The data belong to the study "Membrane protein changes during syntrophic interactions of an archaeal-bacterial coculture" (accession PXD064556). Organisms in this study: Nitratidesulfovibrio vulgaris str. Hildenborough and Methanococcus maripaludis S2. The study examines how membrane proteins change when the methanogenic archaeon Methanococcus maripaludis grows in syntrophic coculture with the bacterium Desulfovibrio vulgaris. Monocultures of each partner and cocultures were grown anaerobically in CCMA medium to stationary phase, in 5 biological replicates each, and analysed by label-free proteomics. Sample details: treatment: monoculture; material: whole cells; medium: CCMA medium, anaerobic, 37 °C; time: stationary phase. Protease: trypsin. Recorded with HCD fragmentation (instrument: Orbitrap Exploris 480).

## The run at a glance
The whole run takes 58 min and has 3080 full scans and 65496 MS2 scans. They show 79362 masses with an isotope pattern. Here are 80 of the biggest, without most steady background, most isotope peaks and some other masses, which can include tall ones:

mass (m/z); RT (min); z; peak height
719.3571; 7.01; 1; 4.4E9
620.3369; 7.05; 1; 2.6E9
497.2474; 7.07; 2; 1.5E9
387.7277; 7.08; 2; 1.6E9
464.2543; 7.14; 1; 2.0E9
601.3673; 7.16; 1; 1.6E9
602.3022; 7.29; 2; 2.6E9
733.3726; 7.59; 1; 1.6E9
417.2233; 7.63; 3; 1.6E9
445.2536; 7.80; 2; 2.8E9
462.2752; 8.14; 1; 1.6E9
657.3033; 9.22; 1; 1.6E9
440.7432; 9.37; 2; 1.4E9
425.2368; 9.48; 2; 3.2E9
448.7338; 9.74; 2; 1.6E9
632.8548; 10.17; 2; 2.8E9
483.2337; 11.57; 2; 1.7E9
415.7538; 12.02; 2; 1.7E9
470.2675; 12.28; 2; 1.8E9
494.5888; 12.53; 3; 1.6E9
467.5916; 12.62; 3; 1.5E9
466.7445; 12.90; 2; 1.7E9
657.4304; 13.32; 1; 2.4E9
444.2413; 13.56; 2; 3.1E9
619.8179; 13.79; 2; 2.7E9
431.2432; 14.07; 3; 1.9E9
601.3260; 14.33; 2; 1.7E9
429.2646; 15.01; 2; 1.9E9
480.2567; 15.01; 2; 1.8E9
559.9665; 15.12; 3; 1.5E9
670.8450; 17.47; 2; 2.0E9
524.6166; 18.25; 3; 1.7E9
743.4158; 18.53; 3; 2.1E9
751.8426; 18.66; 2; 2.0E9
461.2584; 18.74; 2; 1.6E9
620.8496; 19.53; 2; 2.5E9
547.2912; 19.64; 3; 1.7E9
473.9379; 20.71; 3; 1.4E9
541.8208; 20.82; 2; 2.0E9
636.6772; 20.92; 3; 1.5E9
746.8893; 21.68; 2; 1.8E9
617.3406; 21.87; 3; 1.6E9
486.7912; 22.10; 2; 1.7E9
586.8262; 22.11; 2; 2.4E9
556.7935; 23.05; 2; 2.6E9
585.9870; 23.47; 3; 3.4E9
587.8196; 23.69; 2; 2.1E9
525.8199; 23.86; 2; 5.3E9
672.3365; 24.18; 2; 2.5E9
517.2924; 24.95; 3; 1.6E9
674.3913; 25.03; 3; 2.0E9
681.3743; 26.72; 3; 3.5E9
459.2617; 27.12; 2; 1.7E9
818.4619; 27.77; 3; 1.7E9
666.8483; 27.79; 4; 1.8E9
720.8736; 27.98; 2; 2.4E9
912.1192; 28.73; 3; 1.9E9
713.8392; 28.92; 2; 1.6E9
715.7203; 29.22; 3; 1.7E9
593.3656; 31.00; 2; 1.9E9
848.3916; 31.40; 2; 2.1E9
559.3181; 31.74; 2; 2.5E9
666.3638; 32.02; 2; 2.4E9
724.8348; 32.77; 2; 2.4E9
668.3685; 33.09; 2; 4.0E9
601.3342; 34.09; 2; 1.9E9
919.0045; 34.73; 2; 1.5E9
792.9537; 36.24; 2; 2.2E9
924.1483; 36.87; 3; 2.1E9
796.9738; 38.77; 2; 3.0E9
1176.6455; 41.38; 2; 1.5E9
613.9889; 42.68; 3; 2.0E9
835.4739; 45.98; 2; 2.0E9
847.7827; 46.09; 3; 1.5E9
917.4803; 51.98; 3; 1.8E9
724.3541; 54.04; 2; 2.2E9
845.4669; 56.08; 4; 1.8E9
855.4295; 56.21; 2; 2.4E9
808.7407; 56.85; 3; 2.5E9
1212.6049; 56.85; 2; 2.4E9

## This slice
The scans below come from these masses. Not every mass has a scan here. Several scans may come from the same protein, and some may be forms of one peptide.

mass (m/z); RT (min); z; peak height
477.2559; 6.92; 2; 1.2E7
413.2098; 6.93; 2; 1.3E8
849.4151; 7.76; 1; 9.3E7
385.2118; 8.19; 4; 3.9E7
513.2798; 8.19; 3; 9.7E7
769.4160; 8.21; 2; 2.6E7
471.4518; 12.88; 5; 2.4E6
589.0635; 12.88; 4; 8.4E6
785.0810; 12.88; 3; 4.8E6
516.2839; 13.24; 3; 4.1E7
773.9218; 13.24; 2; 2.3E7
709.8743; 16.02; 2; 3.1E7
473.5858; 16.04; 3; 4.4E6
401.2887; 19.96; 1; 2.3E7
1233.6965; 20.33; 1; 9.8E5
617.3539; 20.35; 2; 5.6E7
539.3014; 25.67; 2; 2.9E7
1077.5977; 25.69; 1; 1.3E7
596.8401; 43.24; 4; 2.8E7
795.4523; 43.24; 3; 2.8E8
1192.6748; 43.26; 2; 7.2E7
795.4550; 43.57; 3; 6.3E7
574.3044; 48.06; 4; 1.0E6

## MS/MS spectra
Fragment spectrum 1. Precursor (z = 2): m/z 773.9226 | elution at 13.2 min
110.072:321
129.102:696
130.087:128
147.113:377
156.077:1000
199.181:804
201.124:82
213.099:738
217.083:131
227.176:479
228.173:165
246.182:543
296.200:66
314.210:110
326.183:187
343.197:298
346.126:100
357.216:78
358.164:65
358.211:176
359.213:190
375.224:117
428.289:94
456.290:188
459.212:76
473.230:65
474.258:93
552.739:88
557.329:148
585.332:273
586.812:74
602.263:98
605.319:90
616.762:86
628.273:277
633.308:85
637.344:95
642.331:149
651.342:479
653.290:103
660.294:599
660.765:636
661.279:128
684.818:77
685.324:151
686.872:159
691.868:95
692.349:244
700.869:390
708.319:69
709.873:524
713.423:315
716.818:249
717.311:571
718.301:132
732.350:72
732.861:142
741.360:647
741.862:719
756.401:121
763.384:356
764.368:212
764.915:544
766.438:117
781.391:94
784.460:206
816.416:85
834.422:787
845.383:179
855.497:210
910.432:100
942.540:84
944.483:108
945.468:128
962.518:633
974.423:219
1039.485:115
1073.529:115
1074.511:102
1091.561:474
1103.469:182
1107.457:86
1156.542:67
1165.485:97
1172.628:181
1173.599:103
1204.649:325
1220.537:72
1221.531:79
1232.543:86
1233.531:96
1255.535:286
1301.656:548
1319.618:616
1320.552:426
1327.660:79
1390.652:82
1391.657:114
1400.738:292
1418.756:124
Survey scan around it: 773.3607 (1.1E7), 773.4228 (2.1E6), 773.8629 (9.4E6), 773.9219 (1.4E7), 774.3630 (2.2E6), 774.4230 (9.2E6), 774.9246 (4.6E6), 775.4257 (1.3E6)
Labelled peaks: {"y1 +K": 147.11, "y2 +V": 246.18, "y3 +E": 375.22, "y5 +TE": 605.32, "y6 +S": 692.35, "y7 +A": 763.38, "y8 +A": 834.42, "y9 +K": 962.52, "y10 +E": 1091.56, "y11 +L": 1204.65, "y13 +VD": 1418.76, "y13^2": 709.87, "b2 +KV": 228.17, "b3 +D": 343.20, "b4 +L": 456.29, "b5 +E": 585.33, "b6 +K": 713.42, "b7 +A": 784.46, "b8 +A": 855.50, "b9 +S": 942.54, "b11 +TE": 1172.63, "b11^2": 586.81, "b12 +E": 1301.66, "b12^2": 651.34, "b13 +V": 1400.74, "b13^2": 700.87, "y1-H2O": 129.10, "y1-NH3": 130.09, "y3-H2O": 357.22, "y8-H2O": 816.42, "y10-H2O": 1073.53, "y10-NH3": 1074.51, "b7-H2O": 766.44, "b12-H2O^2": 642.33, "b13-H2O^2": 691.87, "a4": 428.29, "a5": 557.33, "precursor-H2O^2": 764.92, "internal-DLE": 358.16, "internal-KAAS": 358.21, "internal-TEEV": 459.21}
Leading candidate: KVDLEKAASTEEVK (confidence 0.99)
Probable second peptide in the scan: ILSEEEKDEM(+15.99)IGH, charge 2, m/z 773.36; its peaks: y1 156.08, y2 213.10, b2 227.18, b3 314.21, y3 326.18, y5 602.26, y7 845.38, y8 974.42, y9 1103.47, b10 1220.54, b12 1390.65

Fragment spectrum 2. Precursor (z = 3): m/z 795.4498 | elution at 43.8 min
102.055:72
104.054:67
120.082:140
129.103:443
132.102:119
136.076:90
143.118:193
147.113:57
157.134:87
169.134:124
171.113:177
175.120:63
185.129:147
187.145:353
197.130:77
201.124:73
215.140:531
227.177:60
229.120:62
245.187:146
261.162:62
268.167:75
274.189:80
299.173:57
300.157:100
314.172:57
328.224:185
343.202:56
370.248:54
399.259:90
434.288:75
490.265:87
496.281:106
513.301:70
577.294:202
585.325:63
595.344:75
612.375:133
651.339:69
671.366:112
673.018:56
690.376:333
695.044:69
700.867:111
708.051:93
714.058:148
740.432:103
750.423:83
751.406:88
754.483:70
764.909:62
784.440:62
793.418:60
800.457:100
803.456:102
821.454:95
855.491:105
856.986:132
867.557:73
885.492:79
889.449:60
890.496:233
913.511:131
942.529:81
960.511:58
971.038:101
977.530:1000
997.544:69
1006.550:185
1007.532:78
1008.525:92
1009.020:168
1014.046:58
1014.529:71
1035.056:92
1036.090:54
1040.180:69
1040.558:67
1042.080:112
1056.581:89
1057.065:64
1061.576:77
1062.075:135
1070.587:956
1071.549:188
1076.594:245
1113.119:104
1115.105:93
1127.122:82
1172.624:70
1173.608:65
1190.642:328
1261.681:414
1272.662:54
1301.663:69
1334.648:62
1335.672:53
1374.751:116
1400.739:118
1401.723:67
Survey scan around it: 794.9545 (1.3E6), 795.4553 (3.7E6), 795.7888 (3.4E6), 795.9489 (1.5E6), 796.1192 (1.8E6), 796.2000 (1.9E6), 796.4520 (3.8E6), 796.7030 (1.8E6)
Compared with scan 1, the neutral mass is about 837.50 Da heavier. Recurring here: scan 1's b5, b8, b9, b11, b12, b12^2, b13 and b13^2.
Labelled peaks: {"y1 +L": 132.10, "y2 +L": 245.19, "b3 +KVD": 343.20, "b5 +LE": 585.33, "b8 +KAA": 855.49, "b9 +S": 942.53, "b11 +TE": 1172.62, "b12 +E": 1301.66, "b12^2": 651.34, "b13 +V": 1400.74, "b13^2": 700.87, "b14^2 +K": 764.91, "b15^2 +L": 821.45, "b16^2 +A": 856.99, "b17^2 +L": 913.51, "b18^2 +D": 971.04, "b19^2 +A": 1006.55, "b20^2 +A": 1042.08, "b21^2 +G": 1070.59, "b22^2 +L": 1127.12, "y2-H2O": 227.18, "b19-H2O^2": 997.54, "b21-H2O^2": 1061.58, "b21-NH3^2": 1062.08, "internal-ALD": 300.16, "immonium E": 102.06}
Leading candidate: KVDLEKAASTEEVKLALDAAGLL (confidence 0.99)
Probable second peptide in the scan: TLIANVSSLLSSEVR, charge 2, m/z 794.95; its peaks: y1 175.12, b2 215.14, y2 274.19, b3 328.22, b4 399.26, y4 490.27, y5 577.29, b6 612.38, y6 690.38, y8 890.50, y9 977.53, y10 1076.59, y11 1190.64, y12 1261.68

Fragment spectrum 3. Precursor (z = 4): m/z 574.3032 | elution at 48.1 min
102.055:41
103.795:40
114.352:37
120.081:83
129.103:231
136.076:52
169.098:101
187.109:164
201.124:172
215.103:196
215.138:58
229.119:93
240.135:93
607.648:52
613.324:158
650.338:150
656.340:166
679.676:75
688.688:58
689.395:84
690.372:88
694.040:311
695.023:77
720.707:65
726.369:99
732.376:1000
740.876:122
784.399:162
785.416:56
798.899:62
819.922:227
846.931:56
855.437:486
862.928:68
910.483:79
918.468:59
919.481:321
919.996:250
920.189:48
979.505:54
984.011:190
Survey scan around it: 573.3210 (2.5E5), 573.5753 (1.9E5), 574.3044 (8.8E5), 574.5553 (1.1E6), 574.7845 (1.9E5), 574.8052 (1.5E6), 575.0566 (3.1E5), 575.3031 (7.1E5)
Labelled peaks: {"y14^2": 740.88, "y15^2 +S": 784.40, "y16^2 +A": 819.92, "y17^2 +A": 855.44, "y18^2 +K": 919.48, "y18^3": 613.32, "y19^2 +E": 984.01, "y19^3": 656.34, "y20^3 +L": 694.04, "y21^3 +D": 732.38, "b2 +VD": 215.10, "y17-NH3^2": 846.93, "y18-H2O^2": 910.48, "a2": 187.11, "internal-DL-CO": 201.12, "internal-DL": 229.12, "immonium E": 102.06}
Leading candidate: VDLEKAASTEEVKLALDAAGLL and a calcium ion in place of two protons (+37.947 Da), position not fixed by the fragments (confidence 0.40); or other (confidence 0.60)

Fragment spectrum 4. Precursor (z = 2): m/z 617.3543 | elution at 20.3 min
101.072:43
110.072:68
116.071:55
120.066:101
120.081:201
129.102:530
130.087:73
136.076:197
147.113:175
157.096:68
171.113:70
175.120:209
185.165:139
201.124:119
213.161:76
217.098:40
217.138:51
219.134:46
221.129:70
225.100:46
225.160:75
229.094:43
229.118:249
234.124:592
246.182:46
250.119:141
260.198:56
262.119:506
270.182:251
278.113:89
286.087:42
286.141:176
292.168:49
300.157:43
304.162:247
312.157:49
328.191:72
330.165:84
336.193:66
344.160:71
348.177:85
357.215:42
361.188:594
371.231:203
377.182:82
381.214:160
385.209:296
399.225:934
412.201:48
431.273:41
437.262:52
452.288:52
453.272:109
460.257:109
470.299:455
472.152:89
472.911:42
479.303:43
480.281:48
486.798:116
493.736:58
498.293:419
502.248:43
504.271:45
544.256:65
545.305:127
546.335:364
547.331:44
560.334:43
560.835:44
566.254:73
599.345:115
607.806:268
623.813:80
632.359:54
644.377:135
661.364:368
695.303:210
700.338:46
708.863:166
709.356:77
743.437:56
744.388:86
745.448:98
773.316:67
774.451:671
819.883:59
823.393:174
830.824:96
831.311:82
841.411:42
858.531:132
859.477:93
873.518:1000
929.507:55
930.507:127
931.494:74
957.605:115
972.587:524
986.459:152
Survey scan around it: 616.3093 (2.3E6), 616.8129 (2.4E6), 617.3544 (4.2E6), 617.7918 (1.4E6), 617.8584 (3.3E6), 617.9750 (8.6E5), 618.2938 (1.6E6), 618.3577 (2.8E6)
Labelled peaks: {"y1 +R": 175.12, "y5": 546.34, "y6 +D": 661.36, "y7 +I": 774.45, "y8 +V": 873.52, "y8^2": 437.26, "y9 +V": 972.59, "y9^2": 486.80, "y10^2 +F": 560.33, "b2 +NF": 262.12, "b3 +V": 361.19, "b4 +V": 460.26, "b9": 931.49, "b3-NH3": 344.16, "a2": 234.12, "internal-IDG": 286.14, "internal-VIDG": 385.21, "immonium F": 120.08, "y10^2 iso1": 560.84}
Leading candidate: NFVVIDGSVKR (confidence 0.99)
Probable second peptide in the scan: NYVLLKEEVK, charge 2, m/z 617.86; its peaks: y1 147.11, y2 246.18, b2 278.11, b3 377.18, y4 504.27, y5 632.36, y6 745.45, y7 858.53, y8 957.61

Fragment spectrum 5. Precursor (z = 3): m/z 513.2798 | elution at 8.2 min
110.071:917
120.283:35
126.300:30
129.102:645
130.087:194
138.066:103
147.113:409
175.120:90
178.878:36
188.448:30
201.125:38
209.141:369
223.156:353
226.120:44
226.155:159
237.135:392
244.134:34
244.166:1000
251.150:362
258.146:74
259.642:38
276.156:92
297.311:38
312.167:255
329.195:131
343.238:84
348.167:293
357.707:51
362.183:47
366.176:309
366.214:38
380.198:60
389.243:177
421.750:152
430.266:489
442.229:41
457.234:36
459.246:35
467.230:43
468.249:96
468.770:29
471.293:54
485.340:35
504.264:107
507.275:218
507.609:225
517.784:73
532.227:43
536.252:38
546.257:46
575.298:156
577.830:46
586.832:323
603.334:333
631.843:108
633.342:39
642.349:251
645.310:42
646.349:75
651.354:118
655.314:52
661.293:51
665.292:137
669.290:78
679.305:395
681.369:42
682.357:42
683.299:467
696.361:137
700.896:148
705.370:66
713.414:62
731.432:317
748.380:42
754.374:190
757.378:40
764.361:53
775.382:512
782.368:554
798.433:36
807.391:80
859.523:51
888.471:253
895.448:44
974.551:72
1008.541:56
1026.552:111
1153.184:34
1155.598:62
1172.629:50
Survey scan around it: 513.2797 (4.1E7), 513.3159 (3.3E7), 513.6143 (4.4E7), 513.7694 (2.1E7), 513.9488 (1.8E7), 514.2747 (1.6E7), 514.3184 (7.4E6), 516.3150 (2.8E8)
Labelled peaks: {"y1 +K": 147.11, "y2 +E": 276.16, "y3 +L": 389.24, "y4 +D": 504.26, "y5 +V": 603.33, "y6 +K": 731.43, "y6^2": 366.21, "y7 +K": 859.52, "y7^2": 430.27, "y8 +D": 974.55, "y10^2 +PT": 586.83, "y11^2 +E": 651.35, "y12^2 +V": 700.90, "b2 +HV": 237.14, "b3 +E": 366.18, "b6 +PTD": 679.31, "b7 +K": 807.39, "b8^2 +K": 468.25, "b9^2 +V": 517.78, "b10^2 +D": 575.30, "b11^2 +L": 631.84, "b12^2 +E": 696.36, "y1-H2O": 129.10, "y1-NH3": 130.09, "y2-H2O": 258.15, "y6-H2O": 713.41, "y6-NH3^2": 357.71, "y7-NH3^2": 421.75, "y10-H2O^2": 577.83, "y11-H2O^2": 642.35, "b3-H2O": 348.17, "b6-H2O": 661.29, "b8-H2O^2": 459.25, "a2": 209.14, "precursor-H2O^3": 507.28, "precursor-NH3^3": 507.61, "internal-PTDK": 442.23, "internal-DKKV": 471.29, "immonium H": 110.07}
Leading candidate: HVEPTDKKVDLEK (confidence 0.99)
Probable second peptide in the scan: HIESSEVPK, charge 2, m/z 513.27; its peaks: y2 244.17, b2 251.15, b6 683.30, y7 775.38, b7 782.37, y8 888.47

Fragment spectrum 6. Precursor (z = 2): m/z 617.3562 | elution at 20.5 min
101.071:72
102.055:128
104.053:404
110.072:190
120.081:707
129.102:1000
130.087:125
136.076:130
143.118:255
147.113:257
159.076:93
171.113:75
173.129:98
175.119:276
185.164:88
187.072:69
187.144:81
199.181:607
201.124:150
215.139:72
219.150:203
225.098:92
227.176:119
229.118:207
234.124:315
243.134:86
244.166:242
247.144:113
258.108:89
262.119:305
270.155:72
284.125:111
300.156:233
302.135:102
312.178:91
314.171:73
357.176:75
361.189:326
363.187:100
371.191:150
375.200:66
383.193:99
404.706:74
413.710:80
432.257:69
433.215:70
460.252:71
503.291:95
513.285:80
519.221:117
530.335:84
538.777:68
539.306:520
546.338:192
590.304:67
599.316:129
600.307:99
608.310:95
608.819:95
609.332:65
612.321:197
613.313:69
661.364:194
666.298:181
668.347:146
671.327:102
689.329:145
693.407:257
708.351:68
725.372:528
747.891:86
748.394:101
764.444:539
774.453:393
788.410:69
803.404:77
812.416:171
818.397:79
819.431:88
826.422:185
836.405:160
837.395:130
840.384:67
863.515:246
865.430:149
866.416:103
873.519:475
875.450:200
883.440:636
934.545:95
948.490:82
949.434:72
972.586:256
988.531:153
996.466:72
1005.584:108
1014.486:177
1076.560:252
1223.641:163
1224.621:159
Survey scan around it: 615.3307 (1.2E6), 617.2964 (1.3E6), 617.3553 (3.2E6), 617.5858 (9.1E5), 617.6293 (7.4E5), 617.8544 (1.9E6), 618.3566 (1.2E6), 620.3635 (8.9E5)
The same precursor as scan 4 and at about the same time. Recurring here: that scan's b3, b4, y1, y5, y6, y7, y8 and y9.
Labelled peaks: {"y1 +R": 175.12, "y5": 546.34, "y6 +D": 661.36, "y7 +I": 774.45, "y8 +V": 873.52, "y9 +V": 972.59, "b2 +NF": 262.12, "b3 +V": 361.19, "b4 +V": 460.25, "a2": 234.12, "immonium F": 120.08}
Leading candidate: NFVVIDGSVKR (confidence 0.99)

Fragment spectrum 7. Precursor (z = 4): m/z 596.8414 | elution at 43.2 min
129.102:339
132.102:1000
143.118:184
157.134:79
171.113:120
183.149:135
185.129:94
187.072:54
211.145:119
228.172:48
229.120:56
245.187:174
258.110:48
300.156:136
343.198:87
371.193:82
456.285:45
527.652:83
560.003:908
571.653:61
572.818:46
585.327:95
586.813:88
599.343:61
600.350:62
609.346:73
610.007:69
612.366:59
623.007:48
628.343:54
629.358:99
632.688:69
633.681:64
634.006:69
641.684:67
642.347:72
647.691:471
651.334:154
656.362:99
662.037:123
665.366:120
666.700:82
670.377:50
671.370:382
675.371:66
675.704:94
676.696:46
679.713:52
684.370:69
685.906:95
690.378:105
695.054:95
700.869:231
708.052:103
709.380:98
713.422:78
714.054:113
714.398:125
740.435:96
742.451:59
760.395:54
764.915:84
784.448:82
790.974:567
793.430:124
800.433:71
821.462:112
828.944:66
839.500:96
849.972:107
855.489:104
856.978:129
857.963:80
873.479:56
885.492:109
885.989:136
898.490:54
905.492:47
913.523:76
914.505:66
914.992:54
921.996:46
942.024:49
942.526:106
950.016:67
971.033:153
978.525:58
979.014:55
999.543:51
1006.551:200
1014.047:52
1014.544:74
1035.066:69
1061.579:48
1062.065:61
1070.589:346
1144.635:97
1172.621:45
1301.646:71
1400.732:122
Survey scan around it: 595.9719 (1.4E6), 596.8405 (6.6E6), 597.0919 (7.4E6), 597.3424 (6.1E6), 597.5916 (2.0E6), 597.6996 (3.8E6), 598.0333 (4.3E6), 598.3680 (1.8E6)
Same neutral mass as scan 2, at another charge. The peaks in common include that scan's b15^2, b16^2, b17^2, b18^2, b19^2, b21^2, y1 and y2.
Labelled peaks: {"y1 +L": 132.10, "y2 +L": 245.19, "b2 +KV": 228.17, "b3 +D": 343.20, "b4 +L": 456.29, "b5 +E": 585.33, "b6 +K": 713.42, "b8 +AA": 855.49, "b9 +S": 942.53, "b11 +TE": 1172.62, "b11^2": 586.81, "b12^2 +E": 651.33, "b13 +V": 1400.73, "b13^2": 700.87, "b14^2 +K": 764.92, "b15^2 +L": 821.46, "b16^2 +A": 856.98, "b16^3": 571.65, "b17^2 +L": 913.52, "b17^3": 609.35, "b18^2 +D": 971.03, "b18^3": 647.69, "b19^2 +A": 1006.55, "b19^3": 671.37, "b20^3 +A": 695.05, "b21^2 +G": 1070.59, "b21^3": 714.05, "b2-NH3": 211.15, "b21-H2O^2": 1061.58, "b21-NH3^2": 1062.07, "internal-GL-CO": 143.12, "internal-LA-CO": 157.13, "internal-GL": 171.11, "internal-LA": 185.13, "internal-DA": 187.07, "internal-DL": 229.12, "internal-DAA": 258.11, "internal-ALD": 300.16, "internal-ALDA": 371.19}
Leading candidate: KVDLEKAASTEEVKLALDAAGLL (confidence 0.99)

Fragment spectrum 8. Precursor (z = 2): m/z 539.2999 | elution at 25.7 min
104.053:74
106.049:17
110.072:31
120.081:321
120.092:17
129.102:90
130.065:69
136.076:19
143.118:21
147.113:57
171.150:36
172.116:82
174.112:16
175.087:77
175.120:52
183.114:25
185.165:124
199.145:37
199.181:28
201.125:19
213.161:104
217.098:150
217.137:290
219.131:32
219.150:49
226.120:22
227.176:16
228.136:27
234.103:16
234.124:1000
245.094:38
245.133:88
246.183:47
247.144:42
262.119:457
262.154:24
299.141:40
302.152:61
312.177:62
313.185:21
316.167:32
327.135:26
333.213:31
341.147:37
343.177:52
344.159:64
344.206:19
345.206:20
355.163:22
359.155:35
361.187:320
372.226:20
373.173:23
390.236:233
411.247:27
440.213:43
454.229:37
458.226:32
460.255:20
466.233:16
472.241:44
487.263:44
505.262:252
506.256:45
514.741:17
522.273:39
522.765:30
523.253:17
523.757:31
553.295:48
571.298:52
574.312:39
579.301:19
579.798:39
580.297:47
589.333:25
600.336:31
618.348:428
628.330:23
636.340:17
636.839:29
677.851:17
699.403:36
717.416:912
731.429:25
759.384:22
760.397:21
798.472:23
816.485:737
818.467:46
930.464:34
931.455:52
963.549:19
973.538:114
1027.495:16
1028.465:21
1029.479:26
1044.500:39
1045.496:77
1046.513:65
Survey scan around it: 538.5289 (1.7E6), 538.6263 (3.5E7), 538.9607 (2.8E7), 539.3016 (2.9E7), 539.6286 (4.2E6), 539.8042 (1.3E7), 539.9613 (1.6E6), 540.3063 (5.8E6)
Compared with scan 4, this peptide measures about 156.11 Da lighter. The peaks in common include that scan's b2, b3 and b4. Shifted by that mass: scan 4's y5 to 390.24 (y4 here), y6 to 505.26 (y5 here), y7 to 618.35 (y6 here), y8 to 717.42 (y7 here), y9 to 816.49 (y8 here).
Labelled peaks: {"y1 +K": 147.11, "y2 +V": 246.18, "y3 +S": 333.21, "y4 +G": 390.24, "y5 +D": 505.26, "y6 +I": 618.35, "y7 +V": 717.42, "y8 +V": 816.49, "y9 +F": 963.55, "b2 +NF": 262.12, "b3 +V": 361.19, "b4 +V": 460.26, "y1-H2O": 129.10, "y4-H2O": 372.23, "y6-H2O": 600.34, "y7-H2O": 699.40, "y8-H2O": 798.47, "b2-NH3": 245.09, "b3-H2O": 343.18, "b3-NH3": 344.16, "a2": 234.12, "internal-VV-CO": 171.15, "internal-VI-CO": 185.17, "internal-VV": 199.15, "internal-VI": 213.16, "internal-FV-CO": 219.15, "internal-FV": 247.14, "internal-DGSV": 359.16, "internal-IDGS": 373.17, "immonium F": 120.08}
Leading candidate: NFVVIDGSVK (confidence 0.99)

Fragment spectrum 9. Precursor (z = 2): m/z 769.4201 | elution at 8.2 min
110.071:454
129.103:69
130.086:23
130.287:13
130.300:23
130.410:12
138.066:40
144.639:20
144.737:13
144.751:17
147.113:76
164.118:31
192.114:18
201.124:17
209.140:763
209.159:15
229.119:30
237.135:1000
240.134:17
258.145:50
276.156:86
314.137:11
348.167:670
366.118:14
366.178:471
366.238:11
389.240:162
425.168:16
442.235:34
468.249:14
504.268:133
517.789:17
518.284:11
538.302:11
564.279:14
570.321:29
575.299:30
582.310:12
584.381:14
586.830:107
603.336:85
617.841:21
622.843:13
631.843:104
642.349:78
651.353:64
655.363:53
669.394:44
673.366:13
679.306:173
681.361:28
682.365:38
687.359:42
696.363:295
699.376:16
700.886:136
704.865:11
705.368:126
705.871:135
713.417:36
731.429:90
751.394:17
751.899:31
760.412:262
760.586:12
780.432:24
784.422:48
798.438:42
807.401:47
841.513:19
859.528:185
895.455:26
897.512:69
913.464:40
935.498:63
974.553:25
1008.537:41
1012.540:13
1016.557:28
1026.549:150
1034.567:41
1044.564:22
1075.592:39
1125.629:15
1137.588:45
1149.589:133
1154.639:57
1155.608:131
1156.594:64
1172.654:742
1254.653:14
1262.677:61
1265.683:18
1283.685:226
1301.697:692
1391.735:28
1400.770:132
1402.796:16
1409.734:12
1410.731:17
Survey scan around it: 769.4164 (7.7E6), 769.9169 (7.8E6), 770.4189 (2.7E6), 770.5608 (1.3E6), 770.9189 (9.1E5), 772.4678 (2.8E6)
The same neutral mass as scan 5, at another charge and at about the same time. The peaks in common include that scan's y4, y5, y6, y7, y8, y10^2, y11^2 and y12^2.
Labelled peaks: {"y1 +K": 147.11, "y2 +E": 276.16, "y3 +L": 389.24, "y4 +D": 504.27, "y5 +V": 603.34, "y6 +K": 731.43, "y7 +K": 859.53, "y8 +D": 974.55, "y9 +T": 1075.59, "y9^2": 538.30, "y10 +P": 1172.65, "y10^2": 586.83, "y11 +E": 1301.70, "y11^2": 651.35, "y12 +V": 1400.77, "y12^2": 700.89, "b2 +HV": 237.14, "b3 +E": 366.18, "b5 +PT": 564.28, "b6 +D": 679.31, "b7 +K": 807.40, "b8 +K": 935.50, "b8^2": 468.25, "b9 +V": 1034.57, "b9^2": 517.79, "b10 +D": 1149.59, "b10^2": 575.30, "b11 +L": 1262.68, "b11^2": 631.84, "b12^2 +E": 696.36, "y1-H2O": 129.10, "y1-NH3": 130.09, "y2-H2O": 258.15, "y6-H2O": 713.42, "y7-H2O": 841.51, "y10-H2O": 1154.64, "y11-H2O": 1283.69, "y11-H2O^2": 642.35, "b3-H2O": 348.17, "b9-H2O": 1016.56, "b12-H2O^2": 687.36, "a2": 209.14, "precursor-H2O^2": 760.41, "internal-VE-CO": 201.12, "internal-VE": 229.12, "internal-PTD": 314.14, "internal-PTDKKV": 669.39, "immonium H": 110.07}
Leading candidate: HVEPTDKKVDLEK (confidence 0.99)

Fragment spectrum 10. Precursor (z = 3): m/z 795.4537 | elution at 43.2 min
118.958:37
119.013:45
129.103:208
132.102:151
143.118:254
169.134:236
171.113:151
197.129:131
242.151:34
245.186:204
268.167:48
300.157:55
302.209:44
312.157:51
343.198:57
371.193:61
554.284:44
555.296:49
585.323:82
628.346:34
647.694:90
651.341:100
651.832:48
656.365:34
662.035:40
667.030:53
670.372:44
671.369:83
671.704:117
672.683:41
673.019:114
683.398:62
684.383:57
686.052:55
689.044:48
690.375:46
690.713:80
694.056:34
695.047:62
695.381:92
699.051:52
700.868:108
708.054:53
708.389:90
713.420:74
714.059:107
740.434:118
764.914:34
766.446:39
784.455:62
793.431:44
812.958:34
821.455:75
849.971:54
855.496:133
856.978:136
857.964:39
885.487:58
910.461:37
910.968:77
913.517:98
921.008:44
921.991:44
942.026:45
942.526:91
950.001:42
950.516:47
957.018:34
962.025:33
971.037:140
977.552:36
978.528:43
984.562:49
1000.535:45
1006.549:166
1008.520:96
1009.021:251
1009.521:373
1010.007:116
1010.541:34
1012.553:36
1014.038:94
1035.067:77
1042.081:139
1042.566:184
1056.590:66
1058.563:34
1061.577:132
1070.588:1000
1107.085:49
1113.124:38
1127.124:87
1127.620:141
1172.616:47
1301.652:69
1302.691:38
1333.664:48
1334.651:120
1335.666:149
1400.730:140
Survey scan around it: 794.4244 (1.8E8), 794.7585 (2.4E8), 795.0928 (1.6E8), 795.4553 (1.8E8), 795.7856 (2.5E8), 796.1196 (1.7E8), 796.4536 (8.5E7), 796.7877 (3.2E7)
The same neutral mass as scan 7, at another charge and at about the same time. The peaks in common include that scan's b15^2, b16^2, b17^2, b18^2, b19^2, b21^2, y1 and y2.
Labelled peaks: {"y1 +L": 132.10, "y2 +L": 245.19, "y3 +G": 302.21, "b3 +KVD": 343.20, "b5 +LE": 585.32, "b6 +K": 713.42, "b7 +A": 784.46, "b8 +A": 855.50, "b9 +S": 942.53, "b11 +TE": 1172.62, "b12 +E": 1301.65, "b12^2": 651.34, "b13 +V": 1400.73, "b13^2": 700.87, "b14^2 +K": 764.91, "b15^2 +L": 821.46, "b16^2 +A": 856.98, "b17^2 +L": 913.52, "b18^2 +D": 971.04, "b19^2 +A": 1006.55, "b20^2 +A": 1042.08, "b21^2 +G": 1070.59, "b22^2 +L": 1127.12, "b7-H2O": 766.45, "b18-H2O^2": 962.03, "b21-H2O^2": 1061.58, "internal-AGL": 242.15, "internal-ALD": 300.16, "internal-ALDA": 371.19, "b22^2 iso1": 1127.62}
Leading candidate: KVDLEKAASTEEVKLALDAAGLL (confidence 0.99)

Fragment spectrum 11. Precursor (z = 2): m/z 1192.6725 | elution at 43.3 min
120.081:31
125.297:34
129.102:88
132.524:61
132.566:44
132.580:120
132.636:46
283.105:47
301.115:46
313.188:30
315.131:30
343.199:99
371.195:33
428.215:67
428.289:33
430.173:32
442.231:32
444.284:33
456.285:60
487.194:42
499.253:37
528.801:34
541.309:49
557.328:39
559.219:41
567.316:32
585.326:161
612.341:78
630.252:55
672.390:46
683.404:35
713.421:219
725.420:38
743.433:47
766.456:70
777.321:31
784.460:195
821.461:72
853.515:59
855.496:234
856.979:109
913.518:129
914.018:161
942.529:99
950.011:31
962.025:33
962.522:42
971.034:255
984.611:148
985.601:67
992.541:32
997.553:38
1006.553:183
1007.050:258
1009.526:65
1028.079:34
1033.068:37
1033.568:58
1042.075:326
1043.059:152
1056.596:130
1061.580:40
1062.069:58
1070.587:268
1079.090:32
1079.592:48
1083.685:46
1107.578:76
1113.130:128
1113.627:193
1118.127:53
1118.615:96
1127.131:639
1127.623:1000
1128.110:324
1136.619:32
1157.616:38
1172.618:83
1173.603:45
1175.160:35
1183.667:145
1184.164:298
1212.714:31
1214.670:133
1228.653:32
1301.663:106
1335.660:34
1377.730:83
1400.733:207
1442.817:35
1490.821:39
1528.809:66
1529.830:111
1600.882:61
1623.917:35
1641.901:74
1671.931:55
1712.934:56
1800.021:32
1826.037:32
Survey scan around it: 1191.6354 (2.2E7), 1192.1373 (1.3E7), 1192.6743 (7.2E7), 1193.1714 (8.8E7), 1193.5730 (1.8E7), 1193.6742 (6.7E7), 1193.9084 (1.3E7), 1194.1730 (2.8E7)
The same neutral mass as scan 2, at another charge. Recurring here: that scan's b15^2, b16^2, b17^2, b18^2, b19^2, b20^2, b21^2 and b22^2.
Labelled peaks: {"y5": 444.28, "y7 +LD": 672.39, "y8 +A": 743.43, "y10 +KL": 984.61, "y11 +V": 1083.69, "y12 +E": 1212.71, "y14 +TE": 1442.82, "y15 +S": 1529.83, "y16 +A": 1600.88, "y17 +A": 1671.93, "y18 +K": 1800.02, "y21^2 +DLE": 1079.09, "b3 +KVD": 343.20, "b4 +L": 456.29, "b5 +E": 585.33, "b6 +K": 713.42, "b7 +A": 784.46, "b8 +A": 855.50, "b9 +S": 942.53, "b11 +TE": 1172.62, "b12 +E": 1301.66, "b13 +V": 1400.73, "b14 +K": 1528.81, "b15 +L": 1641.90, "b15^2": 821.46, "b16 +A": 1712.93, "b16^2": 856.98, "b17 +L": 1826.04, "b17^2": 913.52, "b18^2 +D": 971.03, "b19^2 +A": 1006.55, "b20^2 +A": 1042.08, "b21^2 +G": 1070.59, "b22^2 +L": 1127.13, "y8-H2O": 725.42, "b5-H2O": 567.32, "b7-H2O": 766.46, "b15-H2O": 1623.92, "b18-H2O^2": 962.03, "b18-NH3^2": 962.52, "b19-H2O^2": 997.55, "b20-H2O^2": 1033.07, "b20-NH3^2": 1033.57, "b21-H2O^2": 1061.58, "b21-NH3^2": 1062.07, "b22-H2O^2": 1118.13, "b22-NH3^2": 1118.62, "a4": 428.29, "a5": 557.33, "precursor-H2O^2": 1183.67, "precursor-NH3^2": 1184.16, "internal-AAGL": 313.19, "internal-DAAG": 315.13, "internal-ALDA": 371.20, "b17^2 iso1": 914.02, "b19^2 iso1": 1007.05, "y21^2 iso1": 1079.59, "b22^2 iso1": 1127.62}
Leading candidate: KVDLEKAASTEEVKLALDAAGLL (confidence 0.99)
Probable second peptide in the scan: EGNFGAAFGNVDENM(+15.99)LEGFALYGTPEEVVEKVK, charge 3, m/z 1192.90; its peaks: b3 301.12, y9 1056.60, y11 1214.67, y12 1377.73, y13 1490.82

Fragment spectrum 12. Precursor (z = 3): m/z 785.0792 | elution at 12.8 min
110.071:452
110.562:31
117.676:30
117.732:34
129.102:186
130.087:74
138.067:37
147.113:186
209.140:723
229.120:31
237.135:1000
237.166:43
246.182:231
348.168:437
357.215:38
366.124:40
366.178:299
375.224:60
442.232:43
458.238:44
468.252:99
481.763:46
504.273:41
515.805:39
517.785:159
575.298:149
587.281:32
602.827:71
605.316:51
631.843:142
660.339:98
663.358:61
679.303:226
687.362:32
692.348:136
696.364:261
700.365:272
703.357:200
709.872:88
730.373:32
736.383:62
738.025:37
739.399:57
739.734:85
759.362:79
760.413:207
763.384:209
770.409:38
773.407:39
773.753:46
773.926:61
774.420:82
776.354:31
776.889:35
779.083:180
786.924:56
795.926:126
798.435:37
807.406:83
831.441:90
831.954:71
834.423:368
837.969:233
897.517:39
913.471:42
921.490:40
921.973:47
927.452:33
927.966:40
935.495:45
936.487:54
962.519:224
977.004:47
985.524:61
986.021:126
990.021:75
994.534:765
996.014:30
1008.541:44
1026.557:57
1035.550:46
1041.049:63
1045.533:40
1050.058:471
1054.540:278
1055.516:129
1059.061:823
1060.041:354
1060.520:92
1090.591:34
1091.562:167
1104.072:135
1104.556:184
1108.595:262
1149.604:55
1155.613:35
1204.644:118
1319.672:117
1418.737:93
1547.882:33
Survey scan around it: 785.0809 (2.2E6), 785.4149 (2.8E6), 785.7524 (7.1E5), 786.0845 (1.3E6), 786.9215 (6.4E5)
Relative to scan 1, this peptide measures about 806.39 Da heavier. Recurring here: scan 1's y6, y7, y8, y9, y10, y11, y13 and y13^2. Moved by the same mass, divided by the ion's charge: scan 1's b3 to 1149.60 (b10 here), b11^2 to 990.02 (b18^2 here), b12^2 to 1054.54 (b19^2 here), b13^2 to 1104.07 (b20^2 here).
Labelled peaks: {"y1 +K": 147.11, "y2 +V": 246.18, "y3 +E": 375.22, "y4 +E": 504.27, "y5 +T": 605.32, "y6 +S": 692.35, "y7 +A": 763.38, "y8 +A": 834.42, "y9 +K": 962.52, "y9^2": 481.76, "y10 +E": 1091.56, "y11 +L": 1204.64, "y11^2": 602.83, "y12 +D": 1319.67, "y12^2": 660.34, "y13 +V": 1418.74, "y13^2": 709.87, "y14^2 +K": 773.93, "y15^2 +K": 837.97, "y18^2 +PTD": 994.53, "y18^3": 663.36, "y19^2 +E": 1059.06, "y20^2 +V": 1108.60, "y20^3": 739.40, "b2 +HV": 237.14, "b3 +E": 366.18, "b6 +PTD": 679.30, "b7 +K": 807.41, "b8 +K": 935.50, "b8^2": 468.25, "b9^2 +V": 517.79, "b10 +D": 1149.60, "b10^2": 575.30, "b11^2 +L": 631.84, "b12^2 +E": 696.36, "b13^2 +K": 760.41, "b14^2 +A": 795.93, "b15^2 +A": 831.44, "b18^2 +STE": 990.02, "b19^2 +E": 1054.54, "b20^2 +V": 1104.07, "y1-H2O": 129.10, "y1-NH3": 130.09, "y3-H2O": 357.22, "y18-H2O^2": 985.52, "y18-NH3^2": 986.02, "y19-H2O^2": 1050.06, "b3-H2O": 348.17, "b12-H2O^2": 687.36, "b14-H2O^2": 786.92, "b19-H2O^2": 1045.53, "a2": 209.14, "precursor-H2O^3": 779.08, "internal-VE": 229.12, "internal-PTDK": 442.23, "immonium H": 110.07, "y20^3 iso1": 739.73, "y14^2 iso1": 774.42}
Leading candidate: HVEPTDKKVDLEKAASTEEVK (confidence 0.99)

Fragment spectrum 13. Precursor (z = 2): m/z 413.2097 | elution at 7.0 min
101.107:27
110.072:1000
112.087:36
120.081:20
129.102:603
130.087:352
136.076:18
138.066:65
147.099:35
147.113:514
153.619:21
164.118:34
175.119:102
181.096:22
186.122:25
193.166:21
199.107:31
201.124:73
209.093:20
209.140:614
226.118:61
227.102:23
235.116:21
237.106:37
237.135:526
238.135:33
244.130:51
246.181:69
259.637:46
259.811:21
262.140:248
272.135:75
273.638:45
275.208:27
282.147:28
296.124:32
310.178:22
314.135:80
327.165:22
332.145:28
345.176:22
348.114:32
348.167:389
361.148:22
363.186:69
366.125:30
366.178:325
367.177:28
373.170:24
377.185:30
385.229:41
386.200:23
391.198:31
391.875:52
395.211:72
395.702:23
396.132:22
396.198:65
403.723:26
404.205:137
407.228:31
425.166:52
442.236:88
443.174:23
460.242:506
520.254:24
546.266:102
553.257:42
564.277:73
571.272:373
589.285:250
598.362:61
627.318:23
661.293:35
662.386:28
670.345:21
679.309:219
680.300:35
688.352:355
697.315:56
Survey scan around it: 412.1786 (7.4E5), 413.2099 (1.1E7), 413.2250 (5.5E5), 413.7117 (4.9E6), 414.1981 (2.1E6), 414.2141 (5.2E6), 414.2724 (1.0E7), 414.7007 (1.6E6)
Compared with scan 5, the neutral mass is about 712.41 Da lighter. Shared peaks include that scan's b2, b3, b6 and y1. Shifted by that mass: that scan's y8 to 262.14 (y2 here).
Labelled peaks: {"y1 +K": 147.11, "y2 +D": 262.14, "y3 +T": 363.19, "y4 +P": 460.24, "y5 +E": 589.29, "y6 +V": 688.35, "b2 +HV": 237.14, "b3 +E": 366.18, "b5 +PT": 564.28, "b6 +D": 679.31, "y1-H2O": 129.10, "y1-NH3": 130.09, "y2-H2O": 244.13, "y3-H2O": 345.18, "y5-H2O": 571.27, "y6-H2O": 670.35, "b3-H2O": 348.17, "b5-H2O": 546.27, "b5-H2O^2": 273.64, "b6-H2O": 661.29, "a2": 209.14, "precursor-H2O^2": 404.21, "internal-PT-H2O": 181.10, "internal-PT": 199.11, "internal-EP-H2O": 209.09, "internal-EP": 227.10, "internal-PTD-H2O": 296.12, "internal-PTD": 314.14, "immonium K": 101.11, "immonium H": 110.07}
Leading candidate: HVEPTDK (confidence 0.99)

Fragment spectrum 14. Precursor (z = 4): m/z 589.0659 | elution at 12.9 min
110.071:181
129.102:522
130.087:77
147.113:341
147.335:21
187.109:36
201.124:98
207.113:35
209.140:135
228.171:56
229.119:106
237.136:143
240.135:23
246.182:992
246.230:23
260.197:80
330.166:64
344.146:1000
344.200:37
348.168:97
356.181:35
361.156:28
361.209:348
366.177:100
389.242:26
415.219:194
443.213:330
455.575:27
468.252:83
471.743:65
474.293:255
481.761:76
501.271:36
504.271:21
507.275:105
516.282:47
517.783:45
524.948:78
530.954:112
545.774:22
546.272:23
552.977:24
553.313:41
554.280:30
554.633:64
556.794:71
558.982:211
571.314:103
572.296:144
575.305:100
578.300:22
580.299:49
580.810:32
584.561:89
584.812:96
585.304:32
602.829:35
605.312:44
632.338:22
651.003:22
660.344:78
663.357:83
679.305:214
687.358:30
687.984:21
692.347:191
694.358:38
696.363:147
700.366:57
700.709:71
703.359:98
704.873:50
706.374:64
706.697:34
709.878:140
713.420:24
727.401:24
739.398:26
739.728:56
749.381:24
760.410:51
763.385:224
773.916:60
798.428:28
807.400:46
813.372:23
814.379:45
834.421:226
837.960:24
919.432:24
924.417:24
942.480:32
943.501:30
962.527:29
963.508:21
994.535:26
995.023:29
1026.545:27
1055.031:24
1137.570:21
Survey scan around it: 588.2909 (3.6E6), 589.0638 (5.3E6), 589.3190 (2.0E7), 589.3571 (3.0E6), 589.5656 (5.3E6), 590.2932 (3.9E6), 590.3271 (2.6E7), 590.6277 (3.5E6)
Same neutral mass as scan 12, at another charge and at about the same time. Recurring here: scan 12's y11^2, y12^2, y13^2, y14^2, y15^2, y18^2, y18^3 and y20^3.
Labelled peaks: {"y1 +K": 147.11, "y2 +V": 246.18, "y4 +EE": 504.27, "y5 +T": 605.31, "y6 +S": 692.35, "y7 +A": 763.39, "y8 +A": 834.42, "y9 +K": 962.53, "y9^2": 481.76, "y11^2 +LE": 602.83, "y12^2 +D": 660.34, "y13^2 +V": 709.88, "y14^2 +K": 773.92, "y14^3": 516.28, "y15^2 +K": 837.96, "y15^3": 558.98, "y18^2 +PTD": 994.54, "y18^3": 663.36, "y19^3 +E": 706.37, "y20^3 +V": 739.40, "b2 +HV": 237.14, "b3 +E": 366.18, "b6 +PTD": 679.31, "b7 +K": 807.40, "b8^2 +K": 468.25, "b9^2 +V": 517.78, "b10^2 +D": 575.31, "b12^2 +LE": 696.36, "b13^2 +K": 760.41, "b13^3": 507.28, "b14^3 +A": 530.95, "b15^3 +A": 554.63, "b19^3": 703.36, "y1-H2O": 129.10, "y1-NH3": 130.09, "y2-H2O": 228.17, "b3-H2O": 348.17, "b5-H2O": 546.27, "b12-H2O^2": 687.36, "a2": 209.14, "precursor-H2O^4": 584.56, "precursor-NH3^4": 584.81, "internal-VE-CO": 201.12, "internal-VE": 229.12, "immonium H": 110.07, "y20^3 iso1": 739.73}
Leading candidate: HVEPTDKKVDLEKAASTEEVK (confidence 0.99)

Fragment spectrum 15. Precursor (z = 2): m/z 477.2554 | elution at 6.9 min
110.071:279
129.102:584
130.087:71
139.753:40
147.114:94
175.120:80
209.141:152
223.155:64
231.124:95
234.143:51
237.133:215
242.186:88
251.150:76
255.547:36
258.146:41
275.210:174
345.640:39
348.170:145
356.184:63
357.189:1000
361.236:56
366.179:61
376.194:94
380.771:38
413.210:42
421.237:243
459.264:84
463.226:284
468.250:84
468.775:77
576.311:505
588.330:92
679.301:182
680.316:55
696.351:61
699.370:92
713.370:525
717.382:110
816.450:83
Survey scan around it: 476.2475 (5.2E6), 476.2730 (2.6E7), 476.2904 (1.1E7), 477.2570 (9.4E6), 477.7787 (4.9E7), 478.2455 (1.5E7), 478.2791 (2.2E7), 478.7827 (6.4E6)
Relative to scan 13, this peptide measures about 128.09 Da heavier. Recurring here: scan 13's b2, b3, b6 and y1. Shifted by that mass: scan 13's y4 to 588.33 (y5 here), y5 to 717.38 (y6 here), y6 to 816.45 (y7 here).
Labelled peaks: {"y1 +K": 147.11, "y2 +K": 275.21, "y5 +PTD": 588.33, "y6 +E": 717.38, "y7 +V": 816.45, "b2 +HV": 237.13, "b3 +E": 366.18, "b4 +P": 463.23, "b6 +TD": 679.30, "y1-H2O": 129.10, "y1-NH3": 130.09, "y6-H2O": 699.37, "b3-H2O": 348.17, "a2": 209.14, "precursor-H2O^2": 468.25, "immonium H": 110.07}
Leading candidate: HVEPTDKK (confidence 0.99)

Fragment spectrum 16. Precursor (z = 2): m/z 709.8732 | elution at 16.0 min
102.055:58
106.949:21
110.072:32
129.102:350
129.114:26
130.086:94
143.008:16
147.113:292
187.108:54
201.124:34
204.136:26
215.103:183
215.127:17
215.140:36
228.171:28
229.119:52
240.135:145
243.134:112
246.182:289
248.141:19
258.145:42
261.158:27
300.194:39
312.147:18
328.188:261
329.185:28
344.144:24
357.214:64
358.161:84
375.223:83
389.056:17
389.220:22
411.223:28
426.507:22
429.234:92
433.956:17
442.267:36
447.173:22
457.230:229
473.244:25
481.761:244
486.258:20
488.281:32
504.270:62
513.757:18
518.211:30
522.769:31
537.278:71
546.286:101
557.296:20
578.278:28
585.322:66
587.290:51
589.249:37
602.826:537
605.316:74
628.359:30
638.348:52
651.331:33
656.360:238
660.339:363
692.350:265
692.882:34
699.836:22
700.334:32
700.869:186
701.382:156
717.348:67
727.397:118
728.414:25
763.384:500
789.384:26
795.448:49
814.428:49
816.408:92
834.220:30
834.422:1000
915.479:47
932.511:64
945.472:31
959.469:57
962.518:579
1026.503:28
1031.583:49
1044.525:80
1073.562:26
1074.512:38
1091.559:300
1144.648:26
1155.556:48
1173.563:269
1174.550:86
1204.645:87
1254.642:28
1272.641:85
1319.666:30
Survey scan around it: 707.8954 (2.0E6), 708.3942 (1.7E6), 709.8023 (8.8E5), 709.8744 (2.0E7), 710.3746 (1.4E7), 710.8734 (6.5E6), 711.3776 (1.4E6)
Compared with scan 1, the neutral mass is about 128.10 Da lighter. Shared peaks include scan 1's y3, y5, y6, y7, y8, y9, y10 and y11. Moved by the same mass: that scan's b3 to 215.10 (b2 here), b4 to 328.19 (b3 here), b5 to 457.23 (b4 here), b6 to 585.32 (b5 here), b7 to 656.36 (b6 here).
Labelled peaks: {"y1 +K": 147.11, "y2 +V": 246.18, "y3 +E": 375.22, "y4 +E": 504.27, "y5 +T": 605.32, "y6 +S": 692.35, "y7 +A": 763.38, "y8 +A": 834.42, "y9 +K": 962.52, "y9^2": 481.76, "y10 +E": 1091.56, "y10^2": 546.29, "y11 +L": 1204.65, "y11^2": 602.83, "y12 +D": 1319.67, "y12^2": 660.34, "b2 +VD": 215.10, "b3 +L": 328.19, "b4 +E": 457.23, "b5 +K": 585.32, "b6 +A": 656.36, "b7 +A": 727.40, "b8 +S": 814.43, "b9 +T": 915.48, "b10 +E": 1044.53, "b10^2": 522.77, "b11 +E": 1173.56, "b11^2": 587.29, "b12 +V": 1272.64, "y1-H2O": 129.10, "y1-NH3": 130.09, "y2-H2O": 228.17, "y3-H2O": 357.21, "y4-H2O": 486.26, "y8-H2O": 816.41, "y9-NH3^2": 473.24, "y10-H2O^2": 537.28, "y12-H2O^2": 651.33, "b6-H2O": 638.35, "b10-H2O": 1026.50, "b10-H2O^2": 513.76, "b11-H2O": 1155.56, "b11-H2O^2": 578.28, "a2": 187.11, "a3": 300.19, "a4": 429.23, "precursor-H2O^2": 700.87, "internal-DL-CO": 201.12, "internal-LE-CO": 215.14, "internal-DL": 229.12, "internal-EK-H2O": 240.14, "internal-LE": 243.13, "internal-EK": 258.15, "internal-EKA": 329.19, "internal-DLE": 358.16, "internal-LEKA": 442.27, "internal-STEE": 447.17, "immonium E": 102.06}
Leading candidate: VDLEKAASTEEVK (confidence 0.99)
Probable second peptide in the scan: QFIVHGHIAVNGK, charge 2, m/z 710.40; its peaks: y2 204.14, b3 389.22, y5 488.28, y8 795.45, b8 932.51, y10 1031.58

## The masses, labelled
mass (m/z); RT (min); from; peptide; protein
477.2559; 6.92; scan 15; HVEPTDKK; rpl14e
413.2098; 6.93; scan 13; HVEPTDK; rpl14e
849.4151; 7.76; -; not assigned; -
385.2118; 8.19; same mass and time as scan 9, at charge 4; HVEPTDKKVDLEK; rpl14e
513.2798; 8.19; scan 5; HVEPTDKKVDLEK; rpl14e
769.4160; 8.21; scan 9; HVEPTDKKVDLEK; rpl14e
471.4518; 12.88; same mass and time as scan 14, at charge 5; HVEPTDKKVDLEKAASTEEVK; rpl14e
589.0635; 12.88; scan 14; HVEPTDKKVDLEKAASTEEVK; rpl14e
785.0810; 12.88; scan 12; HVEPTDKKVDLEKAASTEEVK; rpl14e
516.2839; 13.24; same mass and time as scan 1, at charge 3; KVDLEKAASTEEVK; rpl14e
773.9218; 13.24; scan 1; KVDLEKAASTEEVK; rpl14e
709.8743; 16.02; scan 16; VDLEKAASTEEVK; rpl14e
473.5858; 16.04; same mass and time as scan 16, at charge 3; VDLEKAASTEEVK; rpl14e
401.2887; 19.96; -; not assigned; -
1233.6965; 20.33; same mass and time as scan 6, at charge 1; NFVVIDGSVKR; rpl14e
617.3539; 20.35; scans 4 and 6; NFVVIDGSVKR; rpl14e
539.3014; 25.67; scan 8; NFVVIDGSVK; rpl14e
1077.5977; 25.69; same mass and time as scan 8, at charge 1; NFVVIDGSVK; rpl14e
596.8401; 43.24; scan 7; KVDLEKAASTEEVKLALDAAGLL; rpl14e
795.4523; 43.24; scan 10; KVDLEKAASTEEVKLALDAAGLL; rpl14e
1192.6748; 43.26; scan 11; KVDLEKAASTEEVKLALDAAGLL; rpl14e
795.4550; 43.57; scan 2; KVDLEKAASTEEVKLALDAAGLL; rpl14e
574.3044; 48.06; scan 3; VDLEKAASTEEVKLALDAAGLL and a calcium ion in place of two protons (+37.947 Da), position not fixed by the fragments (only a guess); rpl14e, if the peptide is right

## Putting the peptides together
- Scans 1, 2, 4, 5, 6, 7, 8, 9, 10, 11, 12, 13, 14, 15 and 16: 9 peptides of Large ribosomal subunit protein eL14 (rpl14e, Q6LZK2). These scans cover residues 31-41 and 48-77 of its 77 residues. Scan 3 may belong here too.